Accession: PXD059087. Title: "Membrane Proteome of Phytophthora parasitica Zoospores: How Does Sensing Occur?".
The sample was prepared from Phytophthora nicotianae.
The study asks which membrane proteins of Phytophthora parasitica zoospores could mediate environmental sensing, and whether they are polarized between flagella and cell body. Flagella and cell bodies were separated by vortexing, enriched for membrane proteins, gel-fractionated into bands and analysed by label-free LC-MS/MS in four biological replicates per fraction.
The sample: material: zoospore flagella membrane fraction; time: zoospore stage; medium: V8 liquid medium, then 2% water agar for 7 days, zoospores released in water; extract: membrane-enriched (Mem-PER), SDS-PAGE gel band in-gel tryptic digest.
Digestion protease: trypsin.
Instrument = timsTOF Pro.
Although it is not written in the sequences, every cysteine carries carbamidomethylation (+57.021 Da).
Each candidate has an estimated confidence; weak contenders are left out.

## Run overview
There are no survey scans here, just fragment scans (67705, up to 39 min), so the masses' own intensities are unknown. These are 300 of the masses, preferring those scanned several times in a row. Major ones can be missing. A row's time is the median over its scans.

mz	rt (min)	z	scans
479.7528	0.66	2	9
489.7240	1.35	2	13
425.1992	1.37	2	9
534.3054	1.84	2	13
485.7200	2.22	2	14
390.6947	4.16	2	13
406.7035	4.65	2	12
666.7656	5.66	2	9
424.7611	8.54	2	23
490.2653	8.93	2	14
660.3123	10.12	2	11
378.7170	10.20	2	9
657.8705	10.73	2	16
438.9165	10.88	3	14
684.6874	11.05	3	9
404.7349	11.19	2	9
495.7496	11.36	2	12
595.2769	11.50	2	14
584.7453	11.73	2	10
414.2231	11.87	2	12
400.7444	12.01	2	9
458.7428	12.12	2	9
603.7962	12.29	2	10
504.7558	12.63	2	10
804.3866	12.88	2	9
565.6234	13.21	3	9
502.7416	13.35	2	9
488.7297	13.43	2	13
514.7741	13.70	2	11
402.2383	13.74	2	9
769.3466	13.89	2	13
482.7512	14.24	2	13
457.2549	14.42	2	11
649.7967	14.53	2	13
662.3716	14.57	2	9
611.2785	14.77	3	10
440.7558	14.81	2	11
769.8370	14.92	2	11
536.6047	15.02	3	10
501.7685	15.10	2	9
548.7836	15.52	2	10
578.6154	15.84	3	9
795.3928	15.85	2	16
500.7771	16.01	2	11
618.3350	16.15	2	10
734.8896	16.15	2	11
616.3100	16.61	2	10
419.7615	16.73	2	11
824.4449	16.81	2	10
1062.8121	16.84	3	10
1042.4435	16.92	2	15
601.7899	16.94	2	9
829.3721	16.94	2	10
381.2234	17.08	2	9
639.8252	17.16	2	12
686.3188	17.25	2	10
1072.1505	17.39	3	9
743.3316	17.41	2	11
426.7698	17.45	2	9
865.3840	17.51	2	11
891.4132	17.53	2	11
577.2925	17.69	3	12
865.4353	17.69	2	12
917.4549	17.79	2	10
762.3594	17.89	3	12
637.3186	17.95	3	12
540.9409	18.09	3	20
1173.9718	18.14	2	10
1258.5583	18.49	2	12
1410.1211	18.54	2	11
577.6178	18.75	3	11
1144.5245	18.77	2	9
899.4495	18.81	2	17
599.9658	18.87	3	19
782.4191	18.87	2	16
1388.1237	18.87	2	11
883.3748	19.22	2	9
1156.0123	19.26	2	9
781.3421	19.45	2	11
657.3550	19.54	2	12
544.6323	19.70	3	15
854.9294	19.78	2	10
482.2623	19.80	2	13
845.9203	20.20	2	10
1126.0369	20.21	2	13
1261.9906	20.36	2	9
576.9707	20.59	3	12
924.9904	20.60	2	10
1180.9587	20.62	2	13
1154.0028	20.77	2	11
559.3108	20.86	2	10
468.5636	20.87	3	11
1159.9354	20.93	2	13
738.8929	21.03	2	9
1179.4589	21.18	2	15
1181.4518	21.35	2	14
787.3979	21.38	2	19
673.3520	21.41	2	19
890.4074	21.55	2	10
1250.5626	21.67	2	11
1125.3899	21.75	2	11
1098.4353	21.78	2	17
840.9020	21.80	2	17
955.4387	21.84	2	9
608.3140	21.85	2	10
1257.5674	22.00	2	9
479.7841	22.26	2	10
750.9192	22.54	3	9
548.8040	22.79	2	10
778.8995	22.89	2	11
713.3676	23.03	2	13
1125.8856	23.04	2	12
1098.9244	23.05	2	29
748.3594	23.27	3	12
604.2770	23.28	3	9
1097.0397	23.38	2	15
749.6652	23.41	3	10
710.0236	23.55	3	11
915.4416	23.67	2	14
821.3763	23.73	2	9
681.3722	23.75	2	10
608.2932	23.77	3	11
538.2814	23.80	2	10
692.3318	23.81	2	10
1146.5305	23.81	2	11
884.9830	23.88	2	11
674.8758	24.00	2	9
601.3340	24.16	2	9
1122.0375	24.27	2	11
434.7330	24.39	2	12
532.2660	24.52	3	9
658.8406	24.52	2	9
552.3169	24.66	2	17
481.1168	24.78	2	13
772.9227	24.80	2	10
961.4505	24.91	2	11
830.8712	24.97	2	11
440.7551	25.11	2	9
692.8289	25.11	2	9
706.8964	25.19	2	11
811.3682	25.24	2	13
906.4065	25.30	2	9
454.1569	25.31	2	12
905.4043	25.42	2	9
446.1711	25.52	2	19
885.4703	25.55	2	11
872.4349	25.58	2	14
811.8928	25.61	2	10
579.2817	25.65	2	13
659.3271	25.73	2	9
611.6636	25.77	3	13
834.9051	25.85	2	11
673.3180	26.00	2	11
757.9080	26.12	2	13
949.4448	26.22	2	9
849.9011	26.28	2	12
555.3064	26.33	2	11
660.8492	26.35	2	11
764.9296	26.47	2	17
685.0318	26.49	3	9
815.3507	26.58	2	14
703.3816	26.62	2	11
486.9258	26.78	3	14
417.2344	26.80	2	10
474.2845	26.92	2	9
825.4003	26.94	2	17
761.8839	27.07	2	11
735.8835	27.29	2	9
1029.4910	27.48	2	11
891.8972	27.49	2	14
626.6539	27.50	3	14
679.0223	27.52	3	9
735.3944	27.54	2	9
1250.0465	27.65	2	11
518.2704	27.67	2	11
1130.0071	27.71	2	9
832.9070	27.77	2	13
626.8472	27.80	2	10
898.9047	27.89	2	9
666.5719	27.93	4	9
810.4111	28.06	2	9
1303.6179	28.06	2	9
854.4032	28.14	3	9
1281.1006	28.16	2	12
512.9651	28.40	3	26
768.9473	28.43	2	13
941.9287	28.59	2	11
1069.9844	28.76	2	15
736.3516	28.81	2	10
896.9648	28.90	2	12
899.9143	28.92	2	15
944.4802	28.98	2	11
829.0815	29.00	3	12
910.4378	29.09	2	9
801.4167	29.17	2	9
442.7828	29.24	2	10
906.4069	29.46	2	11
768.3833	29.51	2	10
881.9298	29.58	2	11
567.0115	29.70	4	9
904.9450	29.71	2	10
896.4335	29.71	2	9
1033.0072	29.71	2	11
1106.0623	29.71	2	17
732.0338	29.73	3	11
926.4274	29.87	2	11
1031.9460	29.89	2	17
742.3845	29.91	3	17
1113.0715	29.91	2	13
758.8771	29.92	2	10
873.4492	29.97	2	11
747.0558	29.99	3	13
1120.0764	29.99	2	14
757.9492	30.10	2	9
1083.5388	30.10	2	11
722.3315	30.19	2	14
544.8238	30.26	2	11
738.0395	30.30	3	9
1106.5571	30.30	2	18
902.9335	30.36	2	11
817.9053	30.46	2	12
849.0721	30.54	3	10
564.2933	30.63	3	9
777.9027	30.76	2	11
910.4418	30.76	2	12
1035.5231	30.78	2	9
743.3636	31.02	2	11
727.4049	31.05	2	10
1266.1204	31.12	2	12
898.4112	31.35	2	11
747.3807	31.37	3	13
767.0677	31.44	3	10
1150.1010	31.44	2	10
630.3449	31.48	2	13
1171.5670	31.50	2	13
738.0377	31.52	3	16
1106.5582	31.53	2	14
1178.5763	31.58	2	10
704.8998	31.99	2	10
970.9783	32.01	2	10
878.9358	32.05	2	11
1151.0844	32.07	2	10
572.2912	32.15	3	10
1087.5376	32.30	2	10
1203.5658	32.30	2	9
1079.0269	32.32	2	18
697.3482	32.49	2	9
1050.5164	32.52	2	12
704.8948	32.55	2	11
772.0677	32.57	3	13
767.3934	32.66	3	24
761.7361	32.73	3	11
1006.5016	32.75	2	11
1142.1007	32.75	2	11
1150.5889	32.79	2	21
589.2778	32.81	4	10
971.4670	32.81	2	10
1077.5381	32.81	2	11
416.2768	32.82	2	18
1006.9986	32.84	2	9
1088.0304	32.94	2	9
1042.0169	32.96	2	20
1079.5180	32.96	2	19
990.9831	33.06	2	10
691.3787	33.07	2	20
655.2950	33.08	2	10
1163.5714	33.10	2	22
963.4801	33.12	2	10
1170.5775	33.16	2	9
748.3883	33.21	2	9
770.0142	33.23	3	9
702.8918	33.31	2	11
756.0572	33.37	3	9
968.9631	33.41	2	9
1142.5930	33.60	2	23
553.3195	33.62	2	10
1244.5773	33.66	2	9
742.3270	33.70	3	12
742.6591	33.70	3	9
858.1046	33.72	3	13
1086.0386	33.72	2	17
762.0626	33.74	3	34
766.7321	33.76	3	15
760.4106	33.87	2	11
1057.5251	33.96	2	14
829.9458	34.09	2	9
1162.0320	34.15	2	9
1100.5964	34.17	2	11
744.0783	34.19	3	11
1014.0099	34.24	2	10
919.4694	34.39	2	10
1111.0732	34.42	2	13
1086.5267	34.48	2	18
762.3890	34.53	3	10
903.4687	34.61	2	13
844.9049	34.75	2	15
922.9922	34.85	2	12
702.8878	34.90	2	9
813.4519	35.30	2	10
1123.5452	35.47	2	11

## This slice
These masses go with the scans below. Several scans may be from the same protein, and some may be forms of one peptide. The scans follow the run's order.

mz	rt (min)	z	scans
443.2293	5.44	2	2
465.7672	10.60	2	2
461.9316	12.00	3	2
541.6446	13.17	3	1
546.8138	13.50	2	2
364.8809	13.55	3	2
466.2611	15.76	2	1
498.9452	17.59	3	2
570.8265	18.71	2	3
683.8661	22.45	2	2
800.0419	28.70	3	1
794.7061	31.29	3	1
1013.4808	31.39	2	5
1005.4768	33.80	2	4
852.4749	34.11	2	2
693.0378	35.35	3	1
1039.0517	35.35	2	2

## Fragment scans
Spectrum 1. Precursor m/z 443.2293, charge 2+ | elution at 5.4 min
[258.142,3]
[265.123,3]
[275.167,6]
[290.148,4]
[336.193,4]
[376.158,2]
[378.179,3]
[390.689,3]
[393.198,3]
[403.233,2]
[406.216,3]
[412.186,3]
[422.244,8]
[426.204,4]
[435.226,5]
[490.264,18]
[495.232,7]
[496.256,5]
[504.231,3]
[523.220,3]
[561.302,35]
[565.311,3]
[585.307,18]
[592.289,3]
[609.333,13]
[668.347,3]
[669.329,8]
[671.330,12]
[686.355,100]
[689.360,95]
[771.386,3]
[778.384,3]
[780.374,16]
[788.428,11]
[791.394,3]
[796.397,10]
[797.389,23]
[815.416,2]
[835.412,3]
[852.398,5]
Interpreted peaks:
258.142 → y2-17
275.167 → y2
412.186 → internal-TYF
422.244 → y3
585.307 → y4
668.347 → y5-18
669.329 → y5-17
686.355 → y5
796.397 → y6-18
797.389 → y6-17
Top hit: AQTYFQK 0.85 / something else 0.15
Source protein: Proteasome subunit alpha type-2 (AM588_10010022, A0A0W8DQ64)

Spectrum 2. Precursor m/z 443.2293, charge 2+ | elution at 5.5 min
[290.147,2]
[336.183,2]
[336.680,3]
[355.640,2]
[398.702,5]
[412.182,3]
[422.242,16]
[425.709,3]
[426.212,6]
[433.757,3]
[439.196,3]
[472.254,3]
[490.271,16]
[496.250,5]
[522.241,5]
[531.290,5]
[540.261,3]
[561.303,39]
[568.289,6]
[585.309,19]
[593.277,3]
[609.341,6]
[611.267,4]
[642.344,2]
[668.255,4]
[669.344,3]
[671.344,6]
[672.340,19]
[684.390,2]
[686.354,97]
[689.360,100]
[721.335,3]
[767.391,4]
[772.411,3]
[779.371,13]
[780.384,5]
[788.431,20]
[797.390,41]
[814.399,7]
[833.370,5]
The same precursor as scan 1 and at about the same time. Recurring here: scan 1's y3, y4 and y5.
Interpreted peaks:
398.702 → y6-18^2
422.242 → y3
439.196 → internal-YFQ
585.309 → y4
593.277 → b5-18
686.354 → y5
721.335 → b6-18
797.390 → y6-17
814.399 → y6
Top hit: AQTYFQK 0.60 / something else 0.40
Source protein: Proteasome subunit alpha type-2 (AM588_10010022, A0A0W8DQ64), if the peptide is right

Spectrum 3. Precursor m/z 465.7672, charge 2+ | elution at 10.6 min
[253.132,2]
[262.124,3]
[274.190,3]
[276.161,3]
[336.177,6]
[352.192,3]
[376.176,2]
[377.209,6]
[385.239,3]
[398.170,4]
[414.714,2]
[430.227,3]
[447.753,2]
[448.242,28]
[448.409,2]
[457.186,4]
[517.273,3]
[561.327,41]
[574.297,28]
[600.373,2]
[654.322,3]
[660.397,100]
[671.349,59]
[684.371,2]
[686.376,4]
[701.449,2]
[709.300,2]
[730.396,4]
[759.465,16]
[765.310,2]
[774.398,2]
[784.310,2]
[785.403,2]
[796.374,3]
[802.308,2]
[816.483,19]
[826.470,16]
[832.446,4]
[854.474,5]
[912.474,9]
Interpreted peaks:
253.132 → b3-18
377.209 → y3
430.227 → y4-18
448.242 → y4
561.327 → y5
660.397 → y6
759.465 → y7
816.483 → y8
Top hit: NGVVIATEK 0.99
Source protein: Proteasome subunit alpha type-2 (AM588_10010022, A0A0W8DQ64)

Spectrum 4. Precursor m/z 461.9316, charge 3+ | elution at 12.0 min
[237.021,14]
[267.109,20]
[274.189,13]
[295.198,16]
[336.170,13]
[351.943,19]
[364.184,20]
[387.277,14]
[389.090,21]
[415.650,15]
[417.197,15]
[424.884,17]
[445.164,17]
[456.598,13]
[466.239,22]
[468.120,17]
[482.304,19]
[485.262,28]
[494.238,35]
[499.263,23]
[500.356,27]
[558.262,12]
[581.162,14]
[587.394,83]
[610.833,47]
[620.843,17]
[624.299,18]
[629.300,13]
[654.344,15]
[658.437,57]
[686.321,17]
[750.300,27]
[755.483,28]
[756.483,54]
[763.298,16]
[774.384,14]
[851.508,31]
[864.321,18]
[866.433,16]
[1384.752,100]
Interpreted peaks:
274.189 → y2
387.277 → y3
482.304 → internal-PASIL
499.263 → b9^2
500.356 → y4
558.262 → b4
587.394 → y5
629.300 → b5
658.437 → y6
755.483 → y7
866.433 → b8-18
Top hit: YKEHAPASILVR 0.99
Source protein: Proteasome subunit alpha type-2 (AM588_10010022, A0A0W8DQ64)

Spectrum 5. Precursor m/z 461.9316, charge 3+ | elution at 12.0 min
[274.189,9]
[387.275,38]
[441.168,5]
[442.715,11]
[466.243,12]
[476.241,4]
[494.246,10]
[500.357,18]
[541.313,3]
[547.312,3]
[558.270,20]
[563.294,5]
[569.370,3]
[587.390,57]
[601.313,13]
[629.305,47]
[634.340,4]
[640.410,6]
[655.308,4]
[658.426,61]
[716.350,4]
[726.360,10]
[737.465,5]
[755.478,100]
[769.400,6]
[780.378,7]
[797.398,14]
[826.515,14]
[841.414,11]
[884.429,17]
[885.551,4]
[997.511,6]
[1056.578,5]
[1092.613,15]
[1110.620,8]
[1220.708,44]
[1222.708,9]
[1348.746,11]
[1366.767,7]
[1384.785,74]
Same precursor as scan 4 and at about the same time. Recurring here: that scan's b4, b5, y2, y3, y4, y5, y6 and y7.
Interpreted peaks:
274.189 → y2
387.275 → y3
442.715 → b8^2
466.243 → internal-KEHA
500.357 → y4
558.270 → b4
587.390 → y5
601.313 → a5
629.305 → b5
640.410 → y6-18
658.426 → y6
726.360 → b6
737.465 → y7-18
755.478 → y7
769.400 → a7
780.378 → b7-17
797.398 → b7
826.515 → y8
884.429 → b8
997.511 → b9
1092.613 → y10
1220.708 → y11
Top hit: YKEHAPASILVR 0.99
Source protein: Proteasome subunit alpha type-2 (AM588_10010022, A0A0W8DQ64)

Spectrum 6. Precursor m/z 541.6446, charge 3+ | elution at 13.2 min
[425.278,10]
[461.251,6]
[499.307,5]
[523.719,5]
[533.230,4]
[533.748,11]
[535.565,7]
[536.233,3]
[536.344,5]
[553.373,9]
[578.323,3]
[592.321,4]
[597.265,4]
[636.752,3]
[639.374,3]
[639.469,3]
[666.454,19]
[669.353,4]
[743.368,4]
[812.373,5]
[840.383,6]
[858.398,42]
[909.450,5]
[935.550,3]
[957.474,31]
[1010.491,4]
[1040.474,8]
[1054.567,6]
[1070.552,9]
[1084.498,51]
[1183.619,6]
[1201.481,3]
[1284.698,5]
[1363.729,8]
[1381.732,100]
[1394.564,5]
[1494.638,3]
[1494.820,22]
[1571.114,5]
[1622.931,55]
Interpreted peaks:
425.278 → internal-LPTI
461.251 → y12^3
499.307 → y4
536.344 → b5-17
553.373 → b5
592.321 → y10^2
639.374 → internal-PTILVD
666.454 → b6
743.368 → y6
840.383 → y7-18
858.398 → y7
957.474 → y8
1070.552 → y9
1183.619 → y10
1284.698 → y11
1363.729 → y12-18
1381.732 → y12
1494.820 → y13
Top hit: KLPTILVDEDSHKK 0.99
Source protein: Proteasome subunit alpha type-2 (AM588_10010022, A0A0W8DQ64)

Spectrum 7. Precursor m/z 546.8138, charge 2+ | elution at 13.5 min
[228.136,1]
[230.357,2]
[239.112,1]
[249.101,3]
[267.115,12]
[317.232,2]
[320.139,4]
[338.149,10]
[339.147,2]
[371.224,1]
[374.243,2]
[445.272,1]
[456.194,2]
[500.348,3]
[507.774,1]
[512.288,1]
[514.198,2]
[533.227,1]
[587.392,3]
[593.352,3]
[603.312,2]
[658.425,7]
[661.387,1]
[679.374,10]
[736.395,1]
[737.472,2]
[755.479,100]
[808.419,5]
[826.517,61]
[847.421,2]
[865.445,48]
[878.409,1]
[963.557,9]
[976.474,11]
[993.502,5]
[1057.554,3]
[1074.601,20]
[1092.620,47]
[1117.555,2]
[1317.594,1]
Relative to scan 4, the neutral mass is about 291.16 Da lighter. Recurring here: scan 4's y4, y5, y6 and y7. Moved by the same mass: that scan's b5 to 338.149 (b3 here).
Interpreted peaks:
239.112 → a2
249.101 → b2-18
320.139 → b3-18
338.149 → b3
500.348 → y4
587.392 → y5
658.425 → y6
737.472 → y7-18
755.479 → y7
826.517 → y8
963.557 → y9
1092.620 → precursor
Top hit: EHAPASILVR 0.99
Source protein: Proteasome subunit alpha type-2 (AM588_10010022, A0A0W8DQ64)
Probably mixed in: VQGESFAGVAK/2 at m/z 546.79, with b2 228.136, y4 374.243, y7 679.374, y8 808.419, y9 865.445, y10 993.502

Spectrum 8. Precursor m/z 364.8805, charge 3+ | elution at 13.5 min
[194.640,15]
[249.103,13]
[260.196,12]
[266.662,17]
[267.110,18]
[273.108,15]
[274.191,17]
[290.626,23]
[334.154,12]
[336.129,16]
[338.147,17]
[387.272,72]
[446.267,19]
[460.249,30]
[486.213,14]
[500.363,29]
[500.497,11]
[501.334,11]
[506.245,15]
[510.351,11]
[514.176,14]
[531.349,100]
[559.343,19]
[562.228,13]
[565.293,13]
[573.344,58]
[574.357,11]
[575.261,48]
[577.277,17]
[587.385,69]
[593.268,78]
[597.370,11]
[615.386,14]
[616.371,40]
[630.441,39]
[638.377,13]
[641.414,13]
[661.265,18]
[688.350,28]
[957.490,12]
Compared with scan 4, the neutral mass is about 291.15 Da lighter. The peaks in common include scan 4's y2, y3, y4 and y5. Shifted by that mass: scan 4's b4 to 267.110 (b2 here), b5 to 338.147 (b3 here).
Interpreted peaks:
249.103 → b2-18
267.110 → b2
274.191 → y2
338.147 → b3
387.272 → y3
500.363 → y4
506.245 → b5
575.261 → b6-18
587.385 → y5
593.268 → b6
688.350 → b7-18
Top hit: EHAPASILVR 0.99
Source protein: Proteasome subunit alpha type-2 (AM588_10010022, A0A0W8DQ64)

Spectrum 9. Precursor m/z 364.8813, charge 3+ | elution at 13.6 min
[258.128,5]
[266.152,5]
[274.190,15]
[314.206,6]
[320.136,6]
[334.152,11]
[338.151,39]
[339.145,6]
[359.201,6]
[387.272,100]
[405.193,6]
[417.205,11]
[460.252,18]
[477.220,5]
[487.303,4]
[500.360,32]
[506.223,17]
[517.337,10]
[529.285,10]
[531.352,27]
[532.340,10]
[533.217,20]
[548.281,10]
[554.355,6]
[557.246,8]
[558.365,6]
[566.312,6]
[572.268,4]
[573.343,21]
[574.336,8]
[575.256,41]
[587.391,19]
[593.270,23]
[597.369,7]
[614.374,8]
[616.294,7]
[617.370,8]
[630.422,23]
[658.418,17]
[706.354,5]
Same precursor as scan 8 and at about the same time. Shared peaks include scan 8's b3, b6, y2, y3, y4 and y5.
Interpreted peaks:
274.190 → y2
320.136 → b3-18
338.151 → b3
359.201 → precursor-17^3
387.272 → y3
500.360 → y4
575.256 → b6-18
587.391 → y5
593.270 → b6
658.418 → y6
706.354 → b7
Top hit: EHAPASILVR 0.99
Source protein: Proteasome subunit alpha type-2 (AM588_10010022, A0A0W8DQ64)

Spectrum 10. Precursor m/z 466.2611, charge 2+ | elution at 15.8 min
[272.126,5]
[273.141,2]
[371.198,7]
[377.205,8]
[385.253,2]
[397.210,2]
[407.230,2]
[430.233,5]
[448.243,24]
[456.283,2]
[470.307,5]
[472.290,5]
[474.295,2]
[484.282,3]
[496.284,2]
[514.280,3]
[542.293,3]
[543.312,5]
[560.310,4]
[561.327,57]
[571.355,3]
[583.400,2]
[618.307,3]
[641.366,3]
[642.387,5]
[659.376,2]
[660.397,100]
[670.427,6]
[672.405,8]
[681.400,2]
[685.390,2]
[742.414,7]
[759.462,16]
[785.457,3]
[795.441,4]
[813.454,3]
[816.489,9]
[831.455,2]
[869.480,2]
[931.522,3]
Interpreted peaks:
272.126 → b3
371.198 → b4
377.205 → y3
430.233 → y4-18
448.243 → y4
456.283 → a5
484.282 → b5
543.312 → y5-18
561.327 → y5
642.387 → y6-18
660.397 → y6
759.462 → y7
816.489 → y8
931.522 → precursor
Top hit: N(+0.98)GVVIATEK 0.50 / N(+0.98)GVVLATEK 0.50
I/L variants: identical fragment masses.
Source protein: Proteasome subunit alpha type-2 (AM588_10010022, A0A0W8DQ64)

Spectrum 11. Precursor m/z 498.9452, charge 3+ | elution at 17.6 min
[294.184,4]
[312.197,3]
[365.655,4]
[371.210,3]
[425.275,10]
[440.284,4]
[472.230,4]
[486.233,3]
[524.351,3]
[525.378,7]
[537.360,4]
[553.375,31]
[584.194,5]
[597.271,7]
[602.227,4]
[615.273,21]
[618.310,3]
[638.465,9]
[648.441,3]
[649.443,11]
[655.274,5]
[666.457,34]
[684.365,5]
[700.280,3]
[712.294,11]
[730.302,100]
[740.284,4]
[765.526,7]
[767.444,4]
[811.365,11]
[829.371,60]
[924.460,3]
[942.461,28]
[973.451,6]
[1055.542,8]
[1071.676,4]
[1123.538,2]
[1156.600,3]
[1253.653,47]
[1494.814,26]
Relative to scan 6, this peptide measures about 128.10 Da lighter. Shared peaks include scan 6's b5 and b6. Moved by the same mass: that scan's y4 to 371.210 (y3 here), y6 to 615.273 (y5 here), y7 to 730.302 (y6 here), y8 to 829.371 (y7 here), y9 to 942.461 (y8 here).
Interpreted peaks:
365.655 → y6^2
371.210 → y3
425.275 → internal-LPTI
440.284 → b4
486.233 → y4
525.378 → a5
553.375 → b5
597.271 → y5-18
615.273 → y5
618.310 → y11-18^2
638.465 → a6
648.441 → b6-18
666.457 → b6
712.294 → y6-18
730.302 → y6
765.526 → b7
811.365 → y7-18
829.371 → y7
924.460 → y8-18
942.461 → y8
1055.542 → y9
1156.600 → y10
1253.653 → y11
1494.814 → precursor
Top hit: KLPTILVDEDSHK 0.99
Source protein: Proteasome subunit alpha type-2 (AM588_10010022, A0A0W8DQ64)

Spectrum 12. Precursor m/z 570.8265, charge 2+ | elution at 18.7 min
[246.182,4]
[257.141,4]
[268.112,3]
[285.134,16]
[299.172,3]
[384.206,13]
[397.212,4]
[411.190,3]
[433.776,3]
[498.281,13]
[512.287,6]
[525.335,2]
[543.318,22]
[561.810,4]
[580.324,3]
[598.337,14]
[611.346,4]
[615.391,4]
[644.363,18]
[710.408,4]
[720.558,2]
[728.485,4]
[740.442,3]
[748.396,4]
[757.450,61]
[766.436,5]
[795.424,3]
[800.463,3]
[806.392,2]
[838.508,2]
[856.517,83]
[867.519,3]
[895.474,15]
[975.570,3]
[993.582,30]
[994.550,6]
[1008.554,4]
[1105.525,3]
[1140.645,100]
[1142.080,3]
Interpreted peaks:
246.182 → y2
257.141 → a2
285.134 → b2
384.206 → b3
397.212 → internal-PAEV
543.318 → y5
580.324 → b5-18
598.337 → b5
644.363 → y6
757.450 → y7
766.436 → b7
838.508 → y8-18
856.517 → y8
895.474 → b8
975.570 → y9-18
993.582 → y9
994.550 → b9
1140.645 → precursor
Top hit: FHVLTPAEVK 0.99
Source protein: Proteasome subunit alpha type-2 (AM588_10010022, A0A0W8DQ64)

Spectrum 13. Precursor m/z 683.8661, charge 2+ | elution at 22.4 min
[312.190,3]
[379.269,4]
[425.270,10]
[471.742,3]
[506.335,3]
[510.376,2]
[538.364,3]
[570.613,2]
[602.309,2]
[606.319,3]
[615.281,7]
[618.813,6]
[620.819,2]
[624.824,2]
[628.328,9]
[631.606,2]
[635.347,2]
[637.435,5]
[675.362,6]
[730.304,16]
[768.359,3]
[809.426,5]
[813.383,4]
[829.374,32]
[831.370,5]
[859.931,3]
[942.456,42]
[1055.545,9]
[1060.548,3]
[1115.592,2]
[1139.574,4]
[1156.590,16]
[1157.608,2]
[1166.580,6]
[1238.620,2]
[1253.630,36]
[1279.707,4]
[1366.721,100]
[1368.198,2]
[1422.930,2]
Relative to scan 11, the neutral mass is about 128.10 Da lighter. The peaks in common include scan 11's y5, y6, y7, y8, y9, y10 and y11. Moved by the same mass: scan 11's b4 to 312.190 (b3 here), b5 to 425.270 (b4 here), b6 to 538.364 (b5 here), b7 to 637.435 (b6 here).
Interpreted peaks:
312.190 → b3
425.270 → b4
538.364 → b5
615.281 → y5
618.813 → y11-17^2
637.435 → b6
675.362 → precursor-17^2
730.304 → y6
829.374 → y7
942.456 → y8
1055.545 → y9
1139.574 → y10-17
1156.590 → y10
1253.630 → y11
1366.721 → precursor
Top hit: LPTILVDEDSHK 0.99
Source protein: Proteasome subunit alpha type-2 (AM588_10010022, A0A0W8DQ64)

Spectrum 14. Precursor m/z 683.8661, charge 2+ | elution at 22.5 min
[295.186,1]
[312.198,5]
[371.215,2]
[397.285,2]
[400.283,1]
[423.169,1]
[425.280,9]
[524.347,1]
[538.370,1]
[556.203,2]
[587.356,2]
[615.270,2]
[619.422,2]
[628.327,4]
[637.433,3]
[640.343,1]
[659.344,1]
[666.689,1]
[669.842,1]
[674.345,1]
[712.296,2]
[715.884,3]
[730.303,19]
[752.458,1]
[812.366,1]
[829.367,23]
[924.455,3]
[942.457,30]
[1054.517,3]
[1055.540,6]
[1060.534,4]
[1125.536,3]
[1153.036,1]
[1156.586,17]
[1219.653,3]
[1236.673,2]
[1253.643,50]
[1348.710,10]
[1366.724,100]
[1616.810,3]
The same precursor as scan 13 and at about the same time. The peaks in common include scan 13's b6, y5, y6, y7, y8, y9, y10 and y11.
Interpreted peaks:
312.198 → b3
397.285 → a4
425.280 → b4
524.347 → internal-PTILV
538.370 → b5
615.270 → y5
619.422 → b6-18
637.433 → b6
712.296 → y6-18
730.303 → y6
752.458 → b7
829.367 → y7
924.455 → y8-18
942.457 → y8
1055.540 → y9
1156.586 → y10
1253.643 → y11
1366.724 → precursor
Top hit: LPTILVDEDSHK 0.99
Source protein: Proteasome subunit alpha type-2 (AM588_10010022, A0A0W8DQ64)

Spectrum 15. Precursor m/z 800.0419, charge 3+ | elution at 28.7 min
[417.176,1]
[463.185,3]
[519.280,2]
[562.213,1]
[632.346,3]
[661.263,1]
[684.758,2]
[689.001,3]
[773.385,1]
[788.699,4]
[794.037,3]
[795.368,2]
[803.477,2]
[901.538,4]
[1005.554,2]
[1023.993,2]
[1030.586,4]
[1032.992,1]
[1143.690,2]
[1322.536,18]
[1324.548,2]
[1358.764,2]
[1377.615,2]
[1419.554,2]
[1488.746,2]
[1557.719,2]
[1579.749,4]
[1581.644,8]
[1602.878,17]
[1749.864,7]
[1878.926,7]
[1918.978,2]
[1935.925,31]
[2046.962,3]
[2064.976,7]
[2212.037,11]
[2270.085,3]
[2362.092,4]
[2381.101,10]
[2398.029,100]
Interpreted peaks:
463.185 → b4
519.280 → y4
689.001 → y18^3
794.037 → precursor-18^3
901.538 → y8
1023.993 → y18-18^2
1030.586 → y9
1032.992 → y18^2
1358.764 → y12
1749.864 → y15
1878.926 → y16
1935.925 → y17
2046.962 → y18-18
2064.976 → y18
2212.037 → y19
Top hit: EGFEGEM(+15.99)DETNIEVGIIKEDK 0.90
Source protein: Proteasome subunit alpha type-2 (AM588_10010022, A0A0W8DQ64)

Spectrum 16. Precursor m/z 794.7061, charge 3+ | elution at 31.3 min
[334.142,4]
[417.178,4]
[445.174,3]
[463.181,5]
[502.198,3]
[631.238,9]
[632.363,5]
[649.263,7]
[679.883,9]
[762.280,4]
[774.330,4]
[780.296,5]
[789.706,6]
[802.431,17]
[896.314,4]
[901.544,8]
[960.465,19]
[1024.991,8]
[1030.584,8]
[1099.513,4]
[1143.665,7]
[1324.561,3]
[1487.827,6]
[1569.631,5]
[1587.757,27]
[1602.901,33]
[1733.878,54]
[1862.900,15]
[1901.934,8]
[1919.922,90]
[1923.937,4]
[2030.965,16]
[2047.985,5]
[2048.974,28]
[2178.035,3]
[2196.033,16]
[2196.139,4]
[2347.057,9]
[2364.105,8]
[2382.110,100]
Compared with scan 15, this peptide measures about 16.01 Da lighter. Recurring here: scan 15's b4, y8 and y9. Shifted by that mass, divided by the ion's charge: that scan's y15 to 1733.878, y16 to 1862.900, y17 to 1919.922, y18 to 2048.974, y18^2 to 1024.991.
Interpreted peaks:
334.142 → b3
445.174 → b4-18
463.181 → b4
502.198 → b5-18
631.238 → b6-18
632.363 → y5
679.883 → y12^2
762.280 → b7-18
780.296 → b7
901.544 → y8
960.465 → y17^2
1024.991 → y18^2
1030.584 → y9
1143.665 → y10
1733.878 → y15
1862.900 → y16
1901.934 → y17-18
1919.922 → y17
2030.965 → y18-18
2048.974 → y18
2178.035 → y19-18
2196.033 → y19
2382.110 → precursor
Top hit: EGFEGEMDETNIEVGIIKEDK 0.99
Source protein: Proteasome subunit alpha type-2 (AM588_10010022, A0A0W8DQ64)

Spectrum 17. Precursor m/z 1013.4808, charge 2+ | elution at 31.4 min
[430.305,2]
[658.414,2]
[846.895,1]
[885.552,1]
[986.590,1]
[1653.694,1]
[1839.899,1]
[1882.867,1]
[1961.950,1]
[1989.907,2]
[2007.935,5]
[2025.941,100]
Compared with scan 15, this peptide measures about 372.16 Da lighter. Moved by the same mass, divided by the ion's charge: scan 15's y9 to 658.414 (y6 here), y12 to 986.590 (y9 here), y18^2 to 846.895 (y15^2 here), y19 to 1839.899 (y16 here).
Interpreted peaks:
430.305 → y4
658.414 → y6
846.895 → y15^2
885.552 → y8
986.590 → y9
1839.899 → y16
2025.941 → precursor
Top hit: EGFEGEM(+15.99)DETNIEVGIIK 0.90
Source protein: Proteasome subunit alpha type-2 (AM588_10010022, A0A0W8DQ64)

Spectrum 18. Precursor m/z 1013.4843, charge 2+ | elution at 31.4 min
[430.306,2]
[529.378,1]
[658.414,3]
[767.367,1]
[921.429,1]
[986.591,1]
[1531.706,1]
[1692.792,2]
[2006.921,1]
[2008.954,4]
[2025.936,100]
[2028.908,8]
The same precursor as scan 17 and at about the same time. The peaks in common include that scan's y4, y6 and y9.
Interpreted peaks:
430.306 → y4
529.378 → y5
658.414 → y6
986.591 → y9
1692.792 → y15
2025.936 → precursor
Top hit: EGFEGEM(+15.99)DETNIEVGIIK 0.90
Source protein: Proteasome subunit alpha type-2 (AM588_10010022, A0A0W8DQ64)

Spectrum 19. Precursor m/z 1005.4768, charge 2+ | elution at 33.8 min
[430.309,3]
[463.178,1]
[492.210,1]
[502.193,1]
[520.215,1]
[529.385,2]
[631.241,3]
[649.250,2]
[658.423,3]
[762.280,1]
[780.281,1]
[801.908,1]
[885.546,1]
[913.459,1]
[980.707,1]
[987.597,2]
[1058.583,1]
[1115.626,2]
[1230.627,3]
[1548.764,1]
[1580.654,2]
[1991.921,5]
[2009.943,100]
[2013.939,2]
Relative to scan 17, the neutral mass is about 16.01 Da lighter. Shared peaks include scan 17's y4, y6 and y8.
Interpreted peaks:
430.309 → y4
463.178 → b4
492.210 → a5
502.193 → b5-18
520.215 → b5
631.241 → b6-18
649.250 → b6
658.423 → y6
762.280 → b7-18
780.281 → b7
885.546 → y8
1115.626 → y10
1580.654 → b14
2009.943 → precursor
Top hit: EGFEGEMDETNIEVGIIK 0.90
Source protein: Proteasome subunit alpha type-2 (AM588_10010022, A0A0W8DQ64)

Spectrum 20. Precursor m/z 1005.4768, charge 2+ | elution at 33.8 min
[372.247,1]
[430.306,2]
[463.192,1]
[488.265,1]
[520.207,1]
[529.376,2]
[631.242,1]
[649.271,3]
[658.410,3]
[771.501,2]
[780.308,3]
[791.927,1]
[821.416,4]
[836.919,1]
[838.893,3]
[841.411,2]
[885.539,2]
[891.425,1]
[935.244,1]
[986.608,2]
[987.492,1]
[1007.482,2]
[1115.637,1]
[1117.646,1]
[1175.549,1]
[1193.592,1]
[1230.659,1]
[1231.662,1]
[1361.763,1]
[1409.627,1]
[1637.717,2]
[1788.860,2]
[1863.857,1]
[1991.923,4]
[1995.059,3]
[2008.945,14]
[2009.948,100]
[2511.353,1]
The same precursor as scan 19 and at about the same time. The peaks in common include that scan's b5, y4, y6, y8 and y10.
Interpreted peaks:
430.306 → y4
463.192 → b4
520.207 → b5
529.376 → y5
631.242 → b6-18
658.410 → y6
771.501 → y7
838.893 → y15^2
885.539 → y8
986.608 → y9
1115.637 → y10
1230.659 → y11
1231.662 → y11 iso1
1863.857 → b17
2009.948 → precursor
Top hit: EGFEGEMDETNIEVGIIK 0.90
Source protein: Proteasome subunit alpha type-2 (AM588_10010022, A0A0W8DQ64)

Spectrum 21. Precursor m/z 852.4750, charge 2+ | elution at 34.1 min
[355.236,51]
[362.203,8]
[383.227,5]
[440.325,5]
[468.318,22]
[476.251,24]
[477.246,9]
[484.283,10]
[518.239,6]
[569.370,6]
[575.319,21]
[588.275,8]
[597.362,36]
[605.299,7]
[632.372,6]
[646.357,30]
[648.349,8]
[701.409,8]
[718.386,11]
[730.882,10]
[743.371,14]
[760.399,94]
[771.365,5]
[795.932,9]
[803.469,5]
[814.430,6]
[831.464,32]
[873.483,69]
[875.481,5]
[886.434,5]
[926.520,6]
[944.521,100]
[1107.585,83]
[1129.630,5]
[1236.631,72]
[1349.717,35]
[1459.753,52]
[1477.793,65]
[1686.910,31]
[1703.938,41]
Interpreted peaks:
355.236 → b3
362.203 → y4
440.325 → a4
468.318 → b4
476.251 → y5
484.283 → internal-LQIE
569.370 → a5
575.319 → y6
597.362 → b5
646.357 → y7
730.882 → y14-17^2
743.371 → y8-17
760.399 → y8
795.932 → y15^2
803.469 → a7
814.430 → b7-17
831.464 → b7
873.483 → y9
926.520 → y10-18
944.521 → y10
1107.585 → y11
1129.630 → b10
1236.631 → y12
1349.717 → y13
1459.753 → y14-18
1703.938 → precursor
Top hit: LLQIEYALNAVNTGGK 0.99
Source protein: Proteasome subunit alpha type-2 (AM588_10010022, A0A0W8DQ64)

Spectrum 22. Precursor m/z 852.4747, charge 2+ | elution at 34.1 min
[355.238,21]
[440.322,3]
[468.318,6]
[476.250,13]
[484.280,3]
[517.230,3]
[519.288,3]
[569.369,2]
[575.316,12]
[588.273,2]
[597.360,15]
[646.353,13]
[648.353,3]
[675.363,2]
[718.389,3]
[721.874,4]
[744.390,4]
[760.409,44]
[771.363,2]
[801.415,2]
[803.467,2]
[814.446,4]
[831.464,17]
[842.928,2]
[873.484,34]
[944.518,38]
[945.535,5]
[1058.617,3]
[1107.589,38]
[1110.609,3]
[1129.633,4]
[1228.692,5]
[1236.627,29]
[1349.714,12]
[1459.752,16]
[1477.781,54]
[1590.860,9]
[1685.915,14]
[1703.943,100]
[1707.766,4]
Same precursor as scan 21 and at about the same time. Shared peaks include scan 21's y5, y6, y7, y9, y10, y11, y12 and y13.
Interpreted peaks:
355.238 → b3
440.322 → a4
468.318 → b4
476.250 → y5
484.280 → internal-LQIE
569.369 → a5
575.316 → y6
597.360 → b5
646.353 → y7
675.363 → y13^2
803.467 → a7
814.446 → b7-17
831.464 → b7
873.484 → y9
944.518 → y10
1107.589 → y11
1129.633 → b10
1228.692 → b11
1236.627 → y12
1349.714 → y13
1459.752 → y14-18
1477.781 → y14
1590.860 → y15
1703.943 → precursor
Top hit: LLQIEYALNAVNTGGK 0.99
Source protein: Proteasome subunit alpha type-2 (AM588_10010022, A0A0W8DQ64)

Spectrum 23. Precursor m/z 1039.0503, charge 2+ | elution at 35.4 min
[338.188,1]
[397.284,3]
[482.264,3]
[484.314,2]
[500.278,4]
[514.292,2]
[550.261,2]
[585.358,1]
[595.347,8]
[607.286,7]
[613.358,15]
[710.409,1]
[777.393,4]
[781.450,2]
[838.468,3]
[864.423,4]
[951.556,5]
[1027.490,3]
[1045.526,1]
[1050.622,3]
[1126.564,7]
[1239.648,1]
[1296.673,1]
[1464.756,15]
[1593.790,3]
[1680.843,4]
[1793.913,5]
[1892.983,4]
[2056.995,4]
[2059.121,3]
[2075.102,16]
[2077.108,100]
Interpreted peaks:
338.188 → y2
397.284 → b4
484.314 → b5
550.261 → y4
595.347 → b6-18
607.286 → y5
613.358 → b6
710.409 → b7
777.393 → y7
781.450 → b8
838.468 → b9
864.423 → y8
951.556 → b10
1027.490 → y9
1050.622 → b11
1126.564 → y10
1239.648 → y11
1296.673 → y12
1464.756 → y14
1593.790 → y15
1680.843 → y16
1793.913 → y17
1892.983 → y18
2077.108 → precursor
Top hit: IAVLSEPAGIVYSGLGPDYR 0.99
Source protein: Proteasome subunit alpha type-2 (AM588_10010022, A0A0W8DQ64)

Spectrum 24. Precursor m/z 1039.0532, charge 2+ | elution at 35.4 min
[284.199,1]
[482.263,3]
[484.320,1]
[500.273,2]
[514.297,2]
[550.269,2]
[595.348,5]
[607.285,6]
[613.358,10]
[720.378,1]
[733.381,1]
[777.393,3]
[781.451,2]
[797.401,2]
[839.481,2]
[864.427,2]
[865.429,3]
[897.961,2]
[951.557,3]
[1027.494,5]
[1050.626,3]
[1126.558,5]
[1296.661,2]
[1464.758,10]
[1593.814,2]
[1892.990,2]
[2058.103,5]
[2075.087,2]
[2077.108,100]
Same precursor as scan 23 and at about the same time. The peaks in common include that scan's y7, y8, y9, y10, y12, y14, y15 and y18.
Interpreted peaks:
284.199 → b3
484.320 → b5
550.269 → y4
595.348 → b6-18
607.285 → y5
613.358 → b6
720.378 → y6
777.393 → y7
781.451 → b8
797.401 → y15^2
864.427 → y8
951.557 → b10
1027.494 → y9
1050.626 → b11
1126.558 → y10
1296.661 → y12
1464.758 → y14
1593.814 → y15
1892.990 → y18
2077.108 → precursor
Top hit: IAVLSEPAGIVYSGLGPDYR 0.99
Source protein: Proteasome subunit alpha type-2 (AM588_10010022, A0A0W8DQ64)

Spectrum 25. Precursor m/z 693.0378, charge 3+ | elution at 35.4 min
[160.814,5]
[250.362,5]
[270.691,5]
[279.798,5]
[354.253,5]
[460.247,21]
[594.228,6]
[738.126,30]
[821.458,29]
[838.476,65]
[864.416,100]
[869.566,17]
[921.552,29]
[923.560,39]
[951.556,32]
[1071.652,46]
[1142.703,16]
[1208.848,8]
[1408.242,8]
The same neutral mass as scan 23, in a different charge state and at about the same time. Shared peaks include scan 23's b9, b10 and y8.
Interpreted peaks:
838.476 → b9
864.416 → y8
923.560 → a10
951.556 → b10
Top hit: IAVLSEPAGIVYSGLGPDYR 0.60 / something else 0.40
Source protein: Proteasome subunit alpha type-2 (AM588_10010022, A0A0W8DQ64), if the peptide is right

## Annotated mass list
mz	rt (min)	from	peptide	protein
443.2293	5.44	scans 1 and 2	AQTYFQK	Proteasome subunit alpha type-2 (A0A0W8DQ64)
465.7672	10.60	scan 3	NGVVIATEK	Proteasome subunit alpha type-2 (A0A0W8DQ64)
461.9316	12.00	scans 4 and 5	YKEHAPASILVR	Proteasome subunit alpha type-2 (A0A0W8DQ64)
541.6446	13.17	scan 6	KLPTILVDEDSHKK	Proteasome subunit alpha type-2 (A0A0W8DQ64)
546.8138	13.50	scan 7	EHAPASILVR	Proteasome subunit alpha type-2 (A0A0W8DQ64)
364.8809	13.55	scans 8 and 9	EHAPASILVR	Proteasome subunit alpha type-2 (A0A0W8DQ64)
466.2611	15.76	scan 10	N(+0.98)GVVIATEK (I or L uncertain)	Proteasome subunit alpha type-2 (A0A0W8DQ64)
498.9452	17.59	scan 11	KLPTILVDEDSHK	Proteasome subunit alpha type-2 (A0A0W8DQ64)
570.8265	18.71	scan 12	FHVLTPAEVK	Proteasome subunit alpha type-2 (A0A0W8DQ64)
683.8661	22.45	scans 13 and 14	LPTILVDEDSHK	Proteasome subunit alpha type-2 (A0A0W8DQ64)
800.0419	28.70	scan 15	EGFEGEM(+15.99)DETNIEVGIIKEDK	Proteasome subunit alpha type-2 (A0A0W8DQ64)
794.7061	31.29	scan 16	EGFEGEMDETNIEVGIIKEDK	Proteasome subunit alpha type-2 (A0A0W8DQ64)
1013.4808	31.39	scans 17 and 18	EGFEGEM(+15.99)DETNIEVGIIK	Proteasome subunit alpha type-2 (A0A0W8DQ64)
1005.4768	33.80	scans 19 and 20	EGFEGEMDETNIEVGIIK	Proteasome subunit alpha type-2 (A0A0W8DQ64)
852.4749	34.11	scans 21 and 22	LLQIEYALNAVNTGGK	Proteasome subunit alpha type-2 (A0A0W8DQ64)
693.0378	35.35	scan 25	IAVLSEPAGIVYSGLGPDYR (uncertain)	Proteasome subunit alpha type-2 (A0A0W8DQ64), if the peptide is right
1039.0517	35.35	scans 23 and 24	IAVLSEPAGIVYSGLGPDYR	Proteasome subunit alpha type-2 (A0A0W8DQ64)

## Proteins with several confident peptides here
- Scans 1, 3, 4, 5, 6, 7, 8, 9, 10, 11, 12, 13, 14, 15, 16, 17, 18, 19, 20, 21, 22, 23 and 24: 12 peptides of Proteasome subunit alpha type-2 (AM588_10010022, A0A0W8DQ64). These scans cover residues 19-34, 43-85, 95-113, 206-226 and 228-237 of its 244 residues. Scans 2 and 25 may belong here too.